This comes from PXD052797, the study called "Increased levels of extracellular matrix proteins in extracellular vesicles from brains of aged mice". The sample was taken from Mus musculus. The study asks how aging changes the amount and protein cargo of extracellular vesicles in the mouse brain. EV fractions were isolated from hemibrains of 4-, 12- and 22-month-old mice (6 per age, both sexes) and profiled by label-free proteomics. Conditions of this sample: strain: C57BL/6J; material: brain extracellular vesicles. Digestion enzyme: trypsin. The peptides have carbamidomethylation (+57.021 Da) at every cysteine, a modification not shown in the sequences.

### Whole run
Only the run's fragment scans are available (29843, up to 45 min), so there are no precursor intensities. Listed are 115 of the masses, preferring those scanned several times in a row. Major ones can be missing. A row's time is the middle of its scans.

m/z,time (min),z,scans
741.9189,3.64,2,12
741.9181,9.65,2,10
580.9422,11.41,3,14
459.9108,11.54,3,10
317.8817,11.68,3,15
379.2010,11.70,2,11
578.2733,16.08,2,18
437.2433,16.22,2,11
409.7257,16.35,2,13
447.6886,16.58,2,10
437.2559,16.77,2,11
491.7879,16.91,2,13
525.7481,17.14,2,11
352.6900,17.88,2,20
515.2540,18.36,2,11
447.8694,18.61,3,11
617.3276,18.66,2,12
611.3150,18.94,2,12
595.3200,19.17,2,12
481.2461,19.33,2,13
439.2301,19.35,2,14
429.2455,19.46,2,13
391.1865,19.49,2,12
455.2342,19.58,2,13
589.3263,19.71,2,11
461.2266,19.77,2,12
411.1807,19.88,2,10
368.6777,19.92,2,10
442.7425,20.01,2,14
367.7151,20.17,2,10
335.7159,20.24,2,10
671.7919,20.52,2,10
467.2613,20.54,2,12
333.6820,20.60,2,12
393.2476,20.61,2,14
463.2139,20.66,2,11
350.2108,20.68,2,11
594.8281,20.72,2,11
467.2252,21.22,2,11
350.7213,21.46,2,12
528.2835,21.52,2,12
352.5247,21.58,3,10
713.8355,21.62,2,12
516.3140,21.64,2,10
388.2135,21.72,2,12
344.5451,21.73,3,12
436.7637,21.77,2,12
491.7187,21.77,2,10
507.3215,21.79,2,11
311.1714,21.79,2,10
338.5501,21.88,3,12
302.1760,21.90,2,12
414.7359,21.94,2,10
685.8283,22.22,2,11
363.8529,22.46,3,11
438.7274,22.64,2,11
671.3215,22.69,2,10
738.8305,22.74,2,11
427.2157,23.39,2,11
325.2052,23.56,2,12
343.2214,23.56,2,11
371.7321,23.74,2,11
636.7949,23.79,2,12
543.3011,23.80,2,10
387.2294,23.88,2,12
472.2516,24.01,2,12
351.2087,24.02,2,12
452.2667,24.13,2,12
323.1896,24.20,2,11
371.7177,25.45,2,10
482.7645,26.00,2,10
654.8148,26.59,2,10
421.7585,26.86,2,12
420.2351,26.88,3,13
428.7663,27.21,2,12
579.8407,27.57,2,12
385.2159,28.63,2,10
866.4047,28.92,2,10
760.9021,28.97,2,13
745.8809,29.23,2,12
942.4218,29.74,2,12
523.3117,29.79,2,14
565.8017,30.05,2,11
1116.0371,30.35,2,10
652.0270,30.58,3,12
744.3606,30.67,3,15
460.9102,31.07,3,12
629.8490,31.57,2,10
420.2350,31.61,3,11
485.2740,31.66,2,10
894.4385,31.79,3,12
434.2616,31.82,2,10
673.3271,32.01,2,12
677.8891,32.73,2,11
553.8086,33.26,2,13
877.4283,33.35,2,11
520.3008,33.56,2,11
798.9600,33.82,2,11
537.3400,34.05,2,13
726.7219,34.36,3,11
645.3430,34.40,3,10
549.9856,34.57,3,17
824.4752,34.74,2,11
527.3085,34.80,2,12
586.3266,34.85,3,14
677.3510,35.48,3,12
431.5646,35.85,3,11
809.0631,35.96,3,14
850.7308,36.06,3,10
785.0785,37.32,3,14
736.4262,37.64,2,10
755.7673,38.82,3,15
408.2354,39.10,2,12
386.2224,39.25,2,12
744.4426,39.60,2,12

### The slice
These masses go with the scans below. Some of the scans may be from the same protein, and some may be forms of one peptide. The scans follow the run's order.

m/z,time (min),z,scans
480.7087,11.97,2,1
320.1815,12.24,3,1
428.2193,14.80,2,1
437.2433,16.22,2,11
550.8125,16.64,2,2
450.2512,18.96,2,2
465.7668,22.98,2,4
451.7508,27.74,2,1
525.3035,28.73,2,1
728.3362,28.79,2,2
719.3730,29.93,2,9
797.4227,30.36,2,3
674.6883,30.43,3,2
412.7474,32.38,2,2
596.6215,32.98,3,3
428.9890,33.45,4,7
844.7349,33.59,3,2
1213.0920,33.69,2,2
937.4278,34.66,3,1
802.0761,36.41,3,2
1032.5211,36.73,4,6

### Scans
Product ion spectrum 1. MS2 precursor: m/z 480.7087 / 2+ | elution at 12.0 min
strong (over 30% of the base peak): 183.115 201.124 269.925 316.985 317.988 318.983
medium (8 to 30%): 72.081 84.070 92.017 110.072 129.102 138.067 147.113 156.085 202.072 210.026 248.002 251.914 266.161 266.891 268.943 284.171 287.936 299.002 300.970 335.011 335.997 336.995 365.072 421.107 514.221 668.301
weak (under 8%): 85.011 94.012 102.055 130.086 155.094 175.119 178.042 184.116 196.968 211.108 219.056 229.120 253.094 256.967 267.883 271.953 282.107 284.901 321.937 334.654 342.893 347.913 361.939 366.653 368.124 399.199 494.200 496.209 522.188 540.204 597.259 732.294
Matched peaks: 72.081 is immonium V, 102.055 is a(1), 110.072 is immonium H, 129.102 is y(1)-H2O, 130.086 is y(1)-NH3, 147.113 is y(1), 201.124 is a(2), 211.108 is b(2)-H2O, 229.120 is b(2), 266.161 is y(2)-H2O, 284.171 is y(2), 366.653 is y(6)++, 399.199 is y(3), 496.209 is y(4)-H2O, 514.221 is y(4), 732.294 is y(6)
Suggested sequence: EVSMDDHK (low, 50%); else EVAM(ox)DDHK (very low, 25%)
More than one peptide fits the precursor and some of the fragments.
From: Sodium/potassium-transporting ATPase subunit alpha-1 (Atp1a1, Q8VDN2), if the peptide is right

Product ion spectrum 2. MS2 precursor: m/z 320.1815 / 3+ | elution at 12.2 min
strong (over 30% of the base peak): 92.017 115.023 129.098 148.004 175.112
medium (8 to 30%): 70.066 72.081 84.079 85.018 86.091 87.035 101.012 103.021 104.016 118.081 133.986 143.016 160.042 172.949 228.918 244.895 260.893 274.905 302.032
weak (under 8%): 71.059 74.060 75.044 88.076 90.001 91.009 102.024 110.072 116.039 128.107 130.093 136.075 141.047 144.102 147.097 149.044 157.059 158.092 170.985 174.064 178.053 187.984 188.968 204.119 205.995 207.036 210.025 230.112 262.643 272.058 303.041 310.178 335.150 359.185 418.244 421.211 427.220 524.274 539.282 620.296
Matched peaks: 70.066 is immonium P, 158.092 is y(1)-NH3, 262.643 is b(5)-NH3++, 359.185 is y(6)++, 418.244 is y(3), 524.274 is b(5)-NH3, 620.296 is y(5)
Suggested sequence: LKPSDKDR (high, 90%)
From: Protein kinase C (Prkca, Q4VA93)

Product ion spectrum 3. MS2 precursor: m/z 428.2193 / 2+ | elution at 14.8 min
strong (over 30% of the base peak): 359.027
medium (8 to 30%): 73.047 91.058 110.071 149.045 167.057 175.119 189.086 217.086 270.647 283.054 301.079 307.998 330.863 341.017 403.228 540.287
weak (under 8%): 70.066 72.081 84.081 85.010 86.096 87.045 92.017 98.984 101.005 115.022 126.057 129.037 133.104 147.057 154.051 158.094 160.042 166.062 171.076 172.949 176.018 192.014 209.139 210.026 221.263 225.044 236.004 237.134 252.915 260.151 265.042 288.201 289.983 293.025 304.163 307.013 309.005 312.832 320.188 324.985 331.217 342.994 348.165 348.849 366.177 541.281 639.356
Matched peaks: 72.081 is immonium V, 86.096 is immonium L/I, 110.071 is immonium H, 158.094 is y(1)-NH3, 175.119 is y(1), 189.086 is a(2), 270.647 is y(4)++, 288.201 is y(2), 366.177 is internal DHL, 540.287 is y(4), 639.356 is y(5)
Suggested sequence: SEVDHLR (high, 95%)
From: Citron Rho-interacting kinase (Cit, P49025)

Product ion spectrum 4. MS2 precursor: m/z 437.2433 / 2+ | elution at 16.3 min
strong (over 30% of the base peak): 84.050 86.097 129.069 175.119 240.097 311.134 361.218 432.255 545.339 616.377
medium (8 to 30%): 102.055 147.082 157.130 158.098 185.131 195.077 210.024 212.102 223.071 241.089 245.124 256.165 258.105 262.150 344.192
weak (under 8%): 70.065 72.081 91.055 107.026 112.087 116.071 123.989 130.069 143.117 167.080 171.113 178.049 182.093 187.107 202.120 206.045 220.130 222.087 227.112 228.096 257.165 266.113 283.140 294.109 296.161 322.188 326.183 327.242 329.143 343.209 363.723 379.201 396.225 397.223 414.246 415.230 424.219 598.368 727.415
Matched peaks: 72.081 is immonium V, 86.097 is immonium L/I, 102.055 is a(1), 112.087 is immonium R-NH3, 143.117 is internal AV-CO, 171.113 is internal AV, 175.119 is y(1), 187.107 is internal VS, 240.097 is b(2)-H2O, 245.124 is y(2)-NH3, 256.165 is internal ALA, 258.105 is b(2), 262.150 is y(2), 311.134 is b(3)-H2O, 329.143 is b(3), 343.209 is y(3)-H2O, 344.192 is y(3)-NH3, 361.218 is y(3), 414.246 is y(4)-H2O, 415.230 is y(4)-NH3, 424.219 is b(4)-H2O, 432.255 is y(4), 545.339 is y(5), 598.368 is y(6)-H2O, 616.377 is y(6)
Suggested sequence: EQALAVSR (very high, 99%)
From: V-type proton ATPase subunit B, brain isoform (Atp6v1b2, P62814)

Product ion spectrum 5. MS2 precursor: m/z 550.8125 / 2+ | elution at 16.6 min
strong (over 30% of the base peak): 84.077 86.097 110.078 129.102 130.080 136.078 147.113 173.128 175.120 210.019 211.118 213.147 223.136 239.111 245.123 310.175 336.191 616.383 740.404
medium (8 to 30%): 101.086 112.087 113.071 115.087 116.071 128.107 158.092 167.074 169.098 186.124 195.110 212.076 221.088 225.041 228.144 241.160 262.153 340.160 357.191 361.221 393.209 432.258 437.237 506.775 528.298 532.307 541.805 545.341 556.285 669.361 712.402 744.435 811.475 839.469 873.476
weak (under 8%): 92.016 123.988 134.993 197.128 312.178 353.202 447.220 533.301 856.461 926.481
Against scan 4, this peptide measures about 227.14 Da heavier. Recurring here: that scan's y(1), y(2), y(3), y(4), y(5) and y(6). Moved by the same mass: scan 4's b(3) to 556.285 (b(5) here).
Matched peaks: 86.097 is immonium L/I, 112.087 is immonium R-NH3, 158.092 is y(1)-NH3, 175.120 is y(1), 211.118 is b(2)-NH3, 228.144 is b(2), 245.123 is y(2)-NH3, 262.153 is y(2), 340.160 is b(3)-NH3, 357.191 is b(3), 361.221 is y(3), 432.258 is y(4), 437.237 is y(8)++, 506.775 is y(9)-NH3++, 541.805 is parent-H2O++, 545.341 is y(5), 556.285 is b(5), 616.383 is y(6), 669.361 is b(6), 740.404 is b(7), 744.435 is y(7), 811.475 is a(8), 839.469 is b(8), 856.461 is y(8)-NH3, 873.476 is y(8)
Suggested sequence: AREQALAVSR (very high, 99%)
From: V-type proton ATPase subunit B, brain isoform (Atp6v1b2, P62814)

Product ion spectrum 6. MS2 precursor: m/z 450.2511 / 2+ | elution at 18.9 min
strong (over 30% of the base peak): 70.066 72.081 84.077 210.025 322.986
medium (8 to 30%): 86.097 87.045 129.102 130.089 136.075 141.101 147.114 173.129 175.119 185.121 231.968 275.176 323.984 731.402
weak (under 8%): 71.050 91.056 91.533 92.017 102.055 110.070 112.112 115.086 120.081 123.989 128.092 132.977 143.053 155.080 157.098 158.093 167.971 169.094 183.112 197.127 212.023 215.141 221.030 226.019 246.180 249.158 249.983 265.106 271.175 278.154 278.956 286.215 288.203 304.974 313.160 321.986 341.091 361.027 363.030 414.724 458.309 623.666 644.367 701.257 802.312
Matched peaks: 70.066 is immonium P, 72.081 is immonium V, 86.097 is immonium L/I, 102.055 is immonium E, 141.101 is a(2), 158.093 is y(1)-NH3, 169.094 is b(2), 175.119 is y(1), 271.175 is y(2)-NH3, 288.203 is y(2), 414.724 is y(8)++, 458.309 is y(4), 644.367 is y(6), 731.402 is y(7)
Suggested sequence: APSGEVAIR (very high, 99%)
From: Copine-3 (Cpne3, Q8BT60)

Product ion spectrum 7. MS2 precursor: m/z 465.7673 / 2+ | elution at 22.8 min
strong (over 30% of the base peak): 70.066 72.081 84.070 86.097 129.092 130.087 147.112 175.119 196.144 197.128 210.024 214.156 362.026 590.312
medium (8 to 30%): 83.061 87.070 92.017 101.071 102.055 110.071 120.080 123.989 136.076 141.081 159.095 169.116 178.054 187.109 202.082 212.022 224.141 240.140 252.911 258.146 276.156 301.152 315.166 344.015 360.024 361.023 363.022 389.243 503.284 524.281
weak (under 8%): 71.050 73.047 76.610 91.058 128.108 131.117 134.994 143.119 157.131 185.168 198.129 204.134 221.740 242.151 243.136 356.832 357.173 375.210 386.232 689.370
Matched peaks: 72.081 is immonium V, 86.097 is immonium L/I, 101.071 is a(1), 102.055 is immonium E, 130.087 is y(1)-NH3, 147.112 is y(1), 214.156 is a(2), 224.141 is b(2)-H2O, 242.151 is b(2), 243.136 is y(4)-H2O++, 258.146 is y(2)-H2O, 276.156 is y(2), 301.152 is internal VSN, 315.166 is internal SNL, 389.243 is y(3), 503.284 is y(4), 524.281 is b(5)-H2O, 590.312 is y(5), 689.370 is y(6)
Suggested sequence: QIVSNLEK (low, 50%); else QLVSNLEK (low, 50%)
These differ only by I and L, which have the same mass.
From: Myosin-10 (Myh10, Q61879) (or a close relative)

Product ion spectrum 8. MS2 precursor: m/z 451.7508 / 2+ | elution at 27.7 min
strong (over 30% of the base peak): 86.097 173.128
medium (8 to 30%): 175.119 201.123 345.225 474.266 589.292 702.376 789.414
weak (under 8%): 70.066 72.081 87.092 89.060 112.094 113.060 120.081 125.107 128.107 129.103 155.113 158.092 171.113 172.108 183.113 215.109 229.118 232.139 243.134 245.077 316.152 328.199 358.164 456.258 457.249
Matched peaks: 86.097 is immonium L/I, 158.092 is y(1)-NH3, 171.113 is internal LG, 173.128 is a(2), 175.119 is y(1), 183.113 is b(2)-H2O, 201.123 is b(2), 229.118 is internal LD, 232.139 is y(2), 243.134 is internal EL, 245.077 is internal DE, 316.152 is internal SLD, 328.199 is y(3)-NH3, 345.225 is y(3), 456.258 is y(4)-H2O, 474.266 is y(4), 589.292 is y(5), 702.376 is y(6), 789.414 is y(7)
Suggested sequence: LSLDELGR (very high, 99%)
From: Sodium/potassium-transporting ATPase subunit alpha-2 (Atp1a2, Q6PIE5)

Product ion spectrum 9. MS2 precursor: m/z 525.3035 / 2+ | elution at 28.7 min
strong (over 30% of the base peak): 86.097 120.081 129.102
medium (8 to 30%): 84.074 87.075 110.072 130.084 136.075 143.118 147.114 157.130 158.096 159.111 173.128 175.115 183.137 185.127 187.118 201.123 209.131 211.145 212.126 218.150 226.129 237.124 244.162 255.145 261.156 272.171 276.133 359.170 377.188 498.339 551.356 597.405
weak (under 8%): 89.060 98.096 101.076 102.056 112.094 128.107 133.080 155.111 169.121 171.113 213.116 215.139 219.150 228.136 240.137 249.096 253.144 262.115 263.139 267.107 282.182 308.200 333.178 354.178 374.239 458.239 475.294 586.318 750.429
Matched peaks: 86.097 is immonium L/I, 120.081 is immonium F, 129.102 is y(1)-H2O, 130.084 is y(1)-NH3, 147.114 is y(1), 173.128 is a(2), 201.123 is b(2), 261.156 is y(2), 282.182 is b(3)-H2O, 374.239 is y(3), 475.294 is y(4), 586.318 is y(5)-NH3, 750.429 is y(6)
Suggested sequence: LSVFQTINK (very high, 99%)
From: Monocarboxylate transporter 1 (Slc16a1, P53986)

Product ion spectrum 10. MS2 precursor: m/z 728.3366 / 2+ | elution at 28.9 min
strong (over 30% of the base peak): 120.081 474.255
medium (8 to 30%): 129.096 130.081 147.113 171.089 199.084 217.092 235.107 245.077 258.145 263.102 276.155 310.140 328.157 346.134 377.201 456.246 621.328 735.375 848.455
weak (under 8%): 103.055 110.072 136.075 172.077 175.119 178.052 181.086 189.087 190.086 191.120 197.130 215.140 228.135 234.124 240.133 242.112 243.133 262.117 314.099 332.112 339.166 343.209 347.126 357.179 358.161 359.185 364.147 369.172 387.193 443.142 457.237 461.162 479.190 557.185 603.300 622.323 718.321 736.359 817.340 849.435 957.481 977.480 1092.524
Matched peaks: 120.081 is immonium F, 147.113 is y(1), 215.140 is internal EL-CO, 228.135 is internal LN, 234.124 is internal NF-CO, 235.107 is a(2), 243.133 is internal EL, 245.077 is internal DE, 258.145 is y(2)-H2O, 262.117 is internal NF, 263.102 is b(2), 276.155 is y(2), 339.166 is internal ELN-H2O, 346.134 is b(3)-H2O, 357.179 is internal ELN, 358.161 is internal DEL, 359.185 is y(6)-H2O++, 364.147 is b(3), 377.201 is y(3), 456.246 is y(4)-H2O, 457.237 is y(4)-NH3, 461.162 is b(4)-H2O, 474.255 is y(4), 621.328 is y(5), 735.375 is y(6), 817.340 is b(7)-H2O, 848.455 is y(7), 977.480 is y(8), 1092.524 is y(9)
Suggested sequence: FDTDELNFPTEK (very high, 99%)
From: Sodium/potassium-transporting ATPase subunit alpha-2 (Atp1a2, Q6PIE5)

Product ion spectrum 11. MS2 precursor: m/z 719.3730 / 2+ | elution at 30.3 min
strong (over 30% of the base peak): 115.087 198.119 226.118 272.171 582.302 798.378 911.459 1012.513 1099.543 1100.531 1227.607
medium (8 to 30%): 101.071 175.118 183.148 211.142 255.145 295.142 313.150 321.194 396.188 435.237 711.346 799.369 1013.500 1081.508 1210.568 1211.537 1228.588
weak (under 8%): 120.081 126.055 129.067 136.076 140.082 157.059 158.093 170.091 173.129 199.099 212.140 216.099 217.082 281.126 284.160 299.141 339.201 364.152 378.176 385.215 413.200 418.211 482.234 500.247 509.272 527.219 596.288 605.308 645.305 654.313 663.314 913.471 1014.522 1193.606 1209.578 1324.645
Matched peaks: 101.071 is immonium Q, 120.081 is immonium F, 136.076 is immonium Y, 158.093 is y(1)-NH3, 175.118 is y(1), 183.148 is a(2), 211.142 is b(2), 216.099 is internal QS, 217.082 is internal SE, 226.118 is internal PQ, 255.145 is y(2)-NH3, 272.171 is y(2), 295.142 is internal PQS-H2O, 313.150 is internal PQS, 321.194 is b(3)-H2O, 339.201 is b(3), 364.152 is internal SEF, 418.211 is y(3)-NH3, 435.237 is y(3), 509.272 is b(5)-H2O, 582.302 is y(4), 654.313 is y(11)-NH3++, 711.346 is y(5), 798.378 is y(6), 911.459 is y(7), 1012.513 is y(8), 1099.543 is y(9), 1209.578 is y(10)-H2O, 1210.568 is y(10)-NH3, 1227.607 is y(10), 1324.645 is y(11)
Suggested sequence: IPQSTLSEFYPR (very high, 99%)
From: V-type proton ATPase subunit B, brain isoform (Atp6v1b2, P62814)

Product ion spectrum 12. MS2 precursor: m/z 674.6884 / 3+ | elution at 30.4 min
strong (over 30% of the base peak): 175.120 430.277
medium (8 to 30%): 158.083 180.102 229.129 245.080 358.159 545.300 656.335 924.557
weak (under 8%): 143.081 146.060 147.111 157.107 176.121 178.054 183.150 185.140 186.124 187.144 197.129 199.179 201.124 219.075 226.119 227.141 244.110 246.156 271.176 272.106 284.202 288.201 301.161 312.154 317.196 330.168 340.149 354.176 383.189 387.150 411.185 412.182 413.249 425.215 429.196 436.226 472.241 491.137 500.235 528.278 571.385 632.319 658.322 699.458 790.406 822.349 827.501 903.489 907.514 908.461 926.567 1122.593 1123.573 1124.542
Matched peaks: 157.107 is y(1)-H2O, 175.120 is y(1), 197.129 is b(2)-CH4SO, 271.176 is y(2)-NH3, 288.201 is y(2), 312.154 is b(3)-CH4SO, 571.385 is y(5), 699.458 is y(6), 827.501 is y(7), 907.514 is y(8)-NH3, 924.557 is y(8)
Suggested sequence: IM(ox)DSFKNM(ox)VPQQALVIR (high, 90%)
From: Sodium/potassium-transporting ATPase subunit alpha-2 (Atp1a2, Q6PIE5)

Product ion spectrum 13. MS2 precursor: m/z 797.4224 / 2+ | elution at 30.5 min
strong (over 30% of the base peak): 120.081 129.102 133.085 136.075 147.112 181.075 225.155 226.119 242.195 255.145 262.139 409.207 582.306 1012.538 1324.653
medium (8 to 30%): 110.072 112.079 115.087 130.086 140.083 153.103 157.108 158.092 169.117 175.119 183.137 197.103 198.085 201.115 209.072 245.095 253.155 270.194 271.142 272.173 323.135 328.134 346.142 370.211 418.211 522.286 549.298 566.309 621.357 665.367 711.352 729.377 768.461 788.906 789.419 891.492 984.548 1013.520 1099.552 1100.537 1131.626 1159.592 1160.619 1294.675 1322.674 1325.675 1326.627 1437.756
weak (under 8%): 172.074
Against scan 11, the neutral mass is about 156.10 Da heavier. Recurring here: scan 11's y(1), y(2), y(4), y(5), y(9) and y(11).
Matched peaks: 120.081 is immonium F, 136.075 is immonium Y, 157.108 is y(1)-H2O, 158.092 is y(1)-NH3, 175.119 is y(1), 242.195 is a(2), 255.145 is y(2)-NH3, 270.194 is b(2), 272.173 is y(2), 418.211 is y(3)-NH3, 582.306 is y(4), 665.367 is b(6)-H2O, 711.352 is y(5), 788.906 is parent-NH3++, 984.548 is a(9), 1012.538 is b(9), 1099.552 is y(9), 1131.626 is a(10), 1159.592 is b(10), 1294.675 is a(11), 1322.674 is b(11), 1324.653 is y(11), 1437.756 is y(12)
Suggested sequence: RIPQSTLSEFYPR (very high, 99%)
From: V-type proton ATPase subunit B, brain isoform (Atp6v1b2, P62814)

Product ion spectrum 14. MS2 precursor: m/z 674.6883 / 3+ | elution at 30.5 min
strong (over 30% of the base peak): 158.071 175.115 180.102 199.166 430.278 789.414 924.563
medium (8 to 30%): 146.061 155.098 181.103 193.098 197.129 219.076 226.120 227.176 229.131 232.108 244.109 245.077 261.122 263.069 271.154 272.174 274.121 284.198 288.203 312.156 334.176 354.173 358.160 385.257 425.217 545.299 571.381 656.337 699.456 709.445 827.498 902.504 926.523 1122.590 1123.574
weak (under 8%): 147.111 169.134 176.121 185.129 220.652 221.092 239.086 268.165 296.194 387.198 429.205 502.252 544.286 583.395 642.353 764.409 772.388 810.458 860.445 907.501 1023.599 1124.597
Same precursor as scan 12 and at about the same time. The peaks in common include that scan's y(1), y(2), y(5), y(6), y(7) and y(8).
Matched peaks: 175.115 is y(1), 176.121 is y(1) isotope, 197.129 is b(2)-CH4SO, 261.122 is b(2), 288.203 is y(2), 571.381 is y(5), 699.456 is y(6), 827.498 is y(7), 924.563 is y(8)
Suggested sequence: IM(ox)DSFKNM(ox)VPQQALVIR (high, 90%)
From: Sodium/potassium-transporting ATPase subunit alpha-2 (Atp1a2, Q6PIE5)

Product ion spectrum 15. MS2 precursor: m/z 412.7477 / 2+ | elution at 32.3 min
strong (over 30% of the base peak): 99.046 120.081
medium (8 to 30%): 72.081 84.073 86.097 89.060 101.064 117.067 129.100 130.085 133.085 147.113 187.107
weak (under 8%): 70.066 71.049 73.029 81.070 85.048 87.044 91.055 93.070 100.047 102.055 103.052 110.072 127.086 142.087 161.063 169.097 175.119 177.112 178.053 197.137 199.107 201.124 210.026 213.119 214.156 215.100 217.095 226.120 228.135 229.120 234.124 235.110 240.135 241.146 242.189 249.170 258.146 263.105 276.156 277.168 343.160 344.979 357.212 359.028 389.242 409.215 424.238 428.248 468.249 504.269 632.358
Matched peaks: 70.066 is immonium P, 72.081 is immonium V, 86.097 is immonium L/I, 169.097 is y(2)-H2O, 187.107 is y(2), 201.124 is b(2), 240.135 is b(3)-H2O, 258.146 is b(3), 357.212 is y(4)
Suggested sequence: SIGIPVAAP (high, 95%)
From: non-specific serine/threonine protein kinase (1810024B03Rik, Q8BWE1)

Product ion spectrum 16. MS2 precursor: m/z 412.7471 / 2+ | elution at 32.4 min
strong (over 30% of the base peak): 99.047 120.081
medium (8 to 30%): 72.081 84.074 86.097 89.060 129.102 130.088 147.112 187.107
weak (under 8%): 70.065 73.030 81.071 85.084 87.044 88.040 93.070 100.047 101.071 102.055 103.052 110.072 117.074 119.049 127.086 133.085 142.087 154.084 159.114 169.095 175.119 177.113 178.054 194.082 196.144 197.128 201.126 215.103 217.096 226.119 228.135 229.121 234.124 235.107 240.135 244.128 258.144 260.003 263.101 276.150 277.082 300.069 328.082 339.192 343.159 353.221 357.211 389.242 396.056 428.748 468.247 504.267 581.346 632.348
Same precursor as scan 15 and at about the same time. Recurring here: that scan's b(2), b(3), y(2) and y(4).
Matched peaks: 70.065 is immonium P, 72.081 is immonium V, 86.097 is immonium L/I, 187.107 is y(2), 201.126 is b(2), 240.135 is b(3)-H2O, 258.144 is b(3), 353.221 is b(4)-H2O, 357.211 is y(4)
Suggested sequence: SIGIPVAAP (high, 95%)
From: non-specific serine/threonine protein kinase (1810024B03Rik, Q8BWE1)

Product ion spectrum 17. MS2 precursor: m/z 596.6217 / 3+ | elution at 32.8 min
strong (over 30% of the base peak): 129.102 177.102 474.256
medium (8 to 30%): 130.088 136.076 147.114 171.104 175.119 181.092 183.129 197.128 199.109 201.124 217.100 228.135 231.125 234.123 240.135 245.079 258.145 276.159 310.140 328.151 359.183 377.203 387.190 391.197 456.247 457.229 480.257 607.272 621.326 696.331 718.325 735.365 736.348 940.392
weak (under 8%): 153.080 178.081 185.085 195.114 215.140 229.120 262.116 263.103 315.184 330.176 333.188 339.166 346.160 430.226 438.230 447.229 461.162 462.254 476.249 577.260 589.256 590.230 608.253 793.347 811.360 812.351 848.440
Relative to scan 10, the neutral mass is about 332.18 Da heavier. Shared peaks include scan 10's y(1), y(2), y(3), y(4), y(5), y(6) and y(7). Shifted by that mass: scan 10's b(3) to 696.331 (b(6) here).
Matched peaks: 129.102 is y(1)-H2O, 130.088 is y(1)-NH3, 147.114 is y(1), 177.102 is a(2), 199.109 is internal PT, 228.135 is internal LN, 229.120 is y(4)-NH3++, 234.123 is internal NF-CO, 258.145 is y(2)-H2O, 262.116 is internal NF, 263.103 is internal FD, 276.159 is y(2), 310.140 is internal PTE-H2O, 315.184 is b(3)-H2O, 328.151 is internal PTE, 333.188 is b(3), 359.183 is y(6)-H2O++, 377.203 is y(3), 391.197 is internal KFD, 456.247 is y(4)-H2O, 457.229 is y(4)-NH3, 462.254 is b(4)-H2O, 474.256 is y(4), 480.257 is b(4), 621.326 is y(5), 696.331 is b(6), 735.365 is y(6), 793.347 is b(7)-H2O, 811.360 is b(7), 848.440 is y(7), 940.392 is b(8)
Suggested sequence: GFKFDTDELNFPTEK (very high, 99%)
From: Sodium/potassium-transporting ATPase subunit alpha-2 (Atp1a2, Q6PIE5)

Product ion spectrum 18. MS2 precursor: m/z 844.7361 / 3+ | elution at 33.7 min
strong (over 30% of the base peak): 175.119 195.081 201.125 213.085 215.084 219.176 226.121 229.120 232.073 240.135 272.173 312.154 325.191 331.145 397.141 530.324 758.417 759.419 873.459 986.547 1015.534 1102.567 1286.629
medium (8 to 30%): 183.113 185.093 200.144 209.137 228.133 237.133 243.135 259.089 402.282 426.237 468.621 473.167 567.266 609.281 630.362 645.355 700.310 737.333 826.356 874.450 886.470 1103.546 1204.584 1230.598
Matched peaks: 175.119 is y(1), 232.073 is b(2), 331.145 is b(3), 397.141 is internal HGSD, 530.324 is y(4), 567.266 is b(5), 645.355 is y(5), 826.356 is b(8), 1015.534 is y(8), 1102.567 is y(9)
Suggested sequence: ACVVHGSDLKDM(ox)TSEQLDEILR (high, 90%)
From: Sodium/potassium-transporting ATPase subunit alpha-2 (Atp1a2, Q6PIE5)

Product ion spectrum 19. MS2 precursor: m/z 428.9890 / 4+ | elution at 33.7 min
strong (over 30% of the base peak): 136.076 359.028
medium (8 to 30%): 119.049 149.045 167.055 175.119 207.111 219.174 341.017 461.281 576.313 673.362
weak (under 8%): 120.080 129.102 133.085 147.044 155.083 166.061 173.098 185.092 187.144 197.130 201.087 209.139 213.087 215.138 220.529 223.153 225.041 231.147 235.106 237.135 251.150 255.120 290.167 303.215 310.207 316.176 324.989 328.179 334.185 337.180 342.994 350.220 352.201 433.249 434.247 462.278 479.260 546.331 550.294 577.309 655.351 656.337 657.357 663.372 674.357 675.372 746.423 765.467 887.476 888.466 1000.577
Matched peaks: 136.076 is immonium Y, 175.119 is y(1), 207.111 is a(2), 231.147 is y(4)++, 235.106 is b(2), 303.215 is y(2), 328.179 is y(6)-H2O++, 337.180 is y(6)++, 350.220 is internal IVH, 461.281 is y(4), 479.260 is internal EIVH, 576.313 is b(5), 655.351 is b(12)++, 656.337 is y(6)-NH3, 673.362 is y(6), 1000.577 is y(9)
Suggested sequence: YAEIVHLTLPDGTKR (very high, 99%)
From: V-type proton ATPase subunit B, brain isoform (Atp6v1b2, P62814)

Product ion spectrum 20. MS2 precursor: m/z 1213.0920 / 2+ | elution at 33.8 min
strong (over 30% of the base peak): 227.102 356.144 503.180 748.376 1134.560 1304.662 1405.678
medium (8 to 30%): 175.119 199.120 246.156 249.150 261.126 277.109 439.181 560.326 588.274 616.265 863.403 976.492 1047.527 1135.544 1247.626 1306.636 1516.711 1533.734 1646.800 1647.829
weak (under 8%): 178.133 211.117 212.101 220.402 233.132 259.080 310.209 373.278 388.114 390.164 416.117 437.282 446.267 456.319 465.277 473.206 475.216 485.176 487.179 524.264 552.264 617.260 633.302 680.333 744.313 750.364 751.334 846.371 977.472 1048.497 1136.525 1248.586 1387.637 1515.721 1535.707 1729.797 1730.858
Matched peaks: 175.119 is y(1), 246.156 is y(2), 356.144 is internal PEE, 390.164 is internal YPE, 446.267 is y(4), 503.180 is internal PEEM(ox), 616.265 is internal PEEM(ox)I, 748.376 is y(7), 846.371 is y(8)-NH3, 863.403 is y(8), 976.492 is y(9), 1047.527 is y(10), 1134.560 is y(11), 1304.662 is y(13)
Suggested sequence: IYPEEM(ox)IQTGISAIDGMNSIAR (high, 90%)
From: V-type proton ATPase subunit B, brain isoform (Atp6v1b2, P62814)

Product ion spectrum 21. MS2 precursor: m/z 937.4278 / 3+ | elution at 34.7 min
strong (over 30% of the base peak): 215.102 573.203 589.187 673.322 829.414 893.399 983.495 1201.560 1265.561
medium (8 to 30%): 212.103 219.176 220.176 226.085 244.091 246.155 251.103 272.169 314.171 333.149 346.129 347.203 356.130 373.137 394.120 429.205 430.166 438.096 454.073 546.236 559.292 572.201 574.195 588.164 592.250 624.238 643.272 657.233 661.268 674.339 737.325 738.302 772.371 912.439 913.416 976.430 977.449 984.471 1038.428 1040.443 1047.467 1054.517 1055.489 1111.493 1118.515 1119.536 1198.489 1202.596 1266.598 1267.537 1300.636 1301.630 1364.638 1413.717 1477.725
Matched peaks: 215.102 is b(2), 246.155 is y(2), 314.171 is b(3), 347.203 is y(3), 373.137 is internal EEN, 429.205 is b(4), 592.250 is b(5), 673.322 is y(6)-CH4SO, 737.325 is y(6), 829.414 is y(8)-CH4SO, 893.399 is y(8), 1040.443 is y(9), 1111.493 is y(10), 1198.489 is b(10)
Suggested sequence: DVVDYSEENFAIVFAAM(ox)GVNM(ox)ETAR (high, 90%)
From: V-type proton ATPase subunit B, brain isoform (Atp6v1b2, P62814)

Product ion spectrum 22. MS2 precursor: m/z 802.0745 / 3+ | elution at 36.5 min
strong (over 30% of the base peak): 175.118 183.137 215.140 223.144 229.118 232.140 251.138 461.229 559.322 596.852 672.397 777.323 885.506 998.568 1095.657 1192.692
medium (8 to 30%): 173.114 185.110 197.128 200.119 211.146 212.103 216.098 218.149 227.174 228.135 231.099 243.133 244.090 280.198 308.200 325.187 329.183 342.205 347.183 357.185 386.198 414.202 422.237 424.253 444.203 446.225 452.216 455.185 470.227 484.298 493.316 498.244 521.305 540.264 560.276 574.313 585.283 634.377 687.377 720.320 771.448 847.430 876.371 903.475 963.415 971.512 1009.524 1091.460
Matched peaks: 175.118 is y(1), 215.140 is a(2), 232.140 is y(2), 243.133 is b(2), 470.227 is b(5)-H2O, 560.276 is y(5), 720.320 is y(6), 777.323 is y(7), 963.415 is y(9), 1009.524 is y(19)++
Suggested sequence: ELSGTIKEILGTAQSVGCNVDGR (high, 90%)
From: Large ribosomal subunit protein uL11 (Rpl12, P35979)

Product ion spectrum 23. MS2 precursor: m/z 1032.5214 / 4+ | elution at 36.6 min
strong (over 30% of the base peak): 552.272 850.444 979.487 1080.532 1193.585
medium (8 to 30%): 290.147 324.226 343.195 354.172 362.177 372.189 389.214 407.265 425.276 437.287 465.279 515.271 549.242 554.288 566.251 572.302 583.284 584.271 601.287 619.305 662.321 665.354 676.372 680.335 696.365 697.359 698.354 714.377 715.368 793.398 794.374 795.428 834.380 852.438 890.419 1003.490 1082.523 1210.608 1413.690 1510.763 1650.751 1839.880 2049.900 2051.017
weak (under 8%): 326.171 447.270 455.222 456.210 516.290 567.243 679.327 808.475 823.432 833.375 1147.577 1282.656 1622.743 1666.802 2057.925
Matched peaks: 290.147 is y(2), 324.226 is internal IPI, 326.171 is internal IPD, 343.195 is internal ITQ, 354.172 is b(4)-H2O, 372.189 is b(4), 389.214 is y(3), 425.276 is internal PILT, 455.222 is b(5)-H2O, 456.210 is b(5)-NH3, 552.272 is y(4), 583.284 is b(6)-H2O, 584.271 is b(6)-NH3, 601.287 is b(6), 665.354 is y(5), 696.365 is b(7)-H2O, 697.359 is b(7)-NH3, 698.354 is y(12)-H2O++, 714.377 is b(7), 850.444 is y(7), 979.487 is y(8), 1080.532 is y(9), 1413.690 is y(12), 1839.880 is b(17)
Suggested sequence: NGSITQIPILTM(ox)PNDDITHPIPDLTGYITEGQIYVDR (high, 90%)
From: V-type proton ATPase subunit B, brain isoform (Atp6v1b2, P62814)

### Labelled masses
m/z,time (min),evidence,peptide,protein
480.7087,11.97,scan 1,EVSMDDHK (only a guess),"Atp1a1, if the peptide is right"
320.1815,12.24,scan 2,LKPSDKDR,Prkca
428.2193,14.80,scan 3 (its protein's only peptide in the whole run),SEVDHLR,Cit (rests on one peptide)
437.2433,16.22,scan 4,EQALAVSR,Atp6v1b2
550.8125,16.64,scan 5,AREQALAVSR,Atp6v1b2
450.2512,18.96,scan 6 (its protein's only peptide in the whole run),APSGEVAIR,Cpne3 (rests on one peptide)
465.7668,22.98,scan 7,QIVSNLEK (I or L uncertain),Myh10 (or a close relative)
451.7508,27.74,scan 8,LSLDELGR,Atp1a2
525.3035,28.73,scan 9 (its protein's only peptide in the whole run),LSVFQTINK,Slc16a1 (rests on one peptide)
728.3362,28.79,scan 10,FDTDELNFPTEK,Atp1a2
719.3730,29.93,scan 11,IPQSTLSEFYPR,Atp6v1b2
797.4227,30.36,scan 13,RIPQSTLSEFYPR,Atp6v1b2
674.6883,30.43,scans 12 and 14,IM(ox)DSFKNM(ox)VPQQALVIR,Atp1a2
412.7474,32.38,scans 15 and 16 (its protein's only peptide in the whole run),SIGIPVAAP,non-specific serine/threonine protein kinase (Q8BWE1) (rests on one peptide)
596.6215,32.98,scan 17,GFKFDTDELNFPTEK,Atp1a2
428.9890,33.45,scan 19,YAEIVHLTLPDGTKR,Atp6v1b2
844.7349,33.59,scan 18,ACVVHGSDLKDM(ox)TSEQLDEILR,Atp1a2
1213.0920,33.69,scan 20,IYPEEM(ox)IQTGISAIDGMNSIAR,Atp6v1b2
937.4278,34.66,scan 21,DVVDYSEENFAIVFAAM(ox)GVNM(ox)ETAR,Atp6v1b2
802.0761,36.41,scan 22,ELSGTIKEILGTAQSVGCNVDGR,Rpl12
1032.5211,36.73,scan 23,NGSITQIPILTM(ox)PNDDITHPIPDLTGYITEGQIYVDR,Atp6v1b2

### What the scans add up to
- Scans 4, 5, 11, 13, 19, 20, 21 and 23: 8 peptides of V-type proton ATPase subunit B, brain isoform (Atp6v1b2, P62814). These scans cover residues 28-37, 68-82, 164-185, 218-242, 345-381 and 494-506 of its 511 residues.
- Scans 8, 10, 12, 14, 17 and 18: 5 peptides of Sodium/potassium-transporting ATPase subunit alpha-2 (Atp1a2, Q6PIE5). These scans cover residues 44-51, 155-171, 565-579 and 659-680 of its 1020 residues.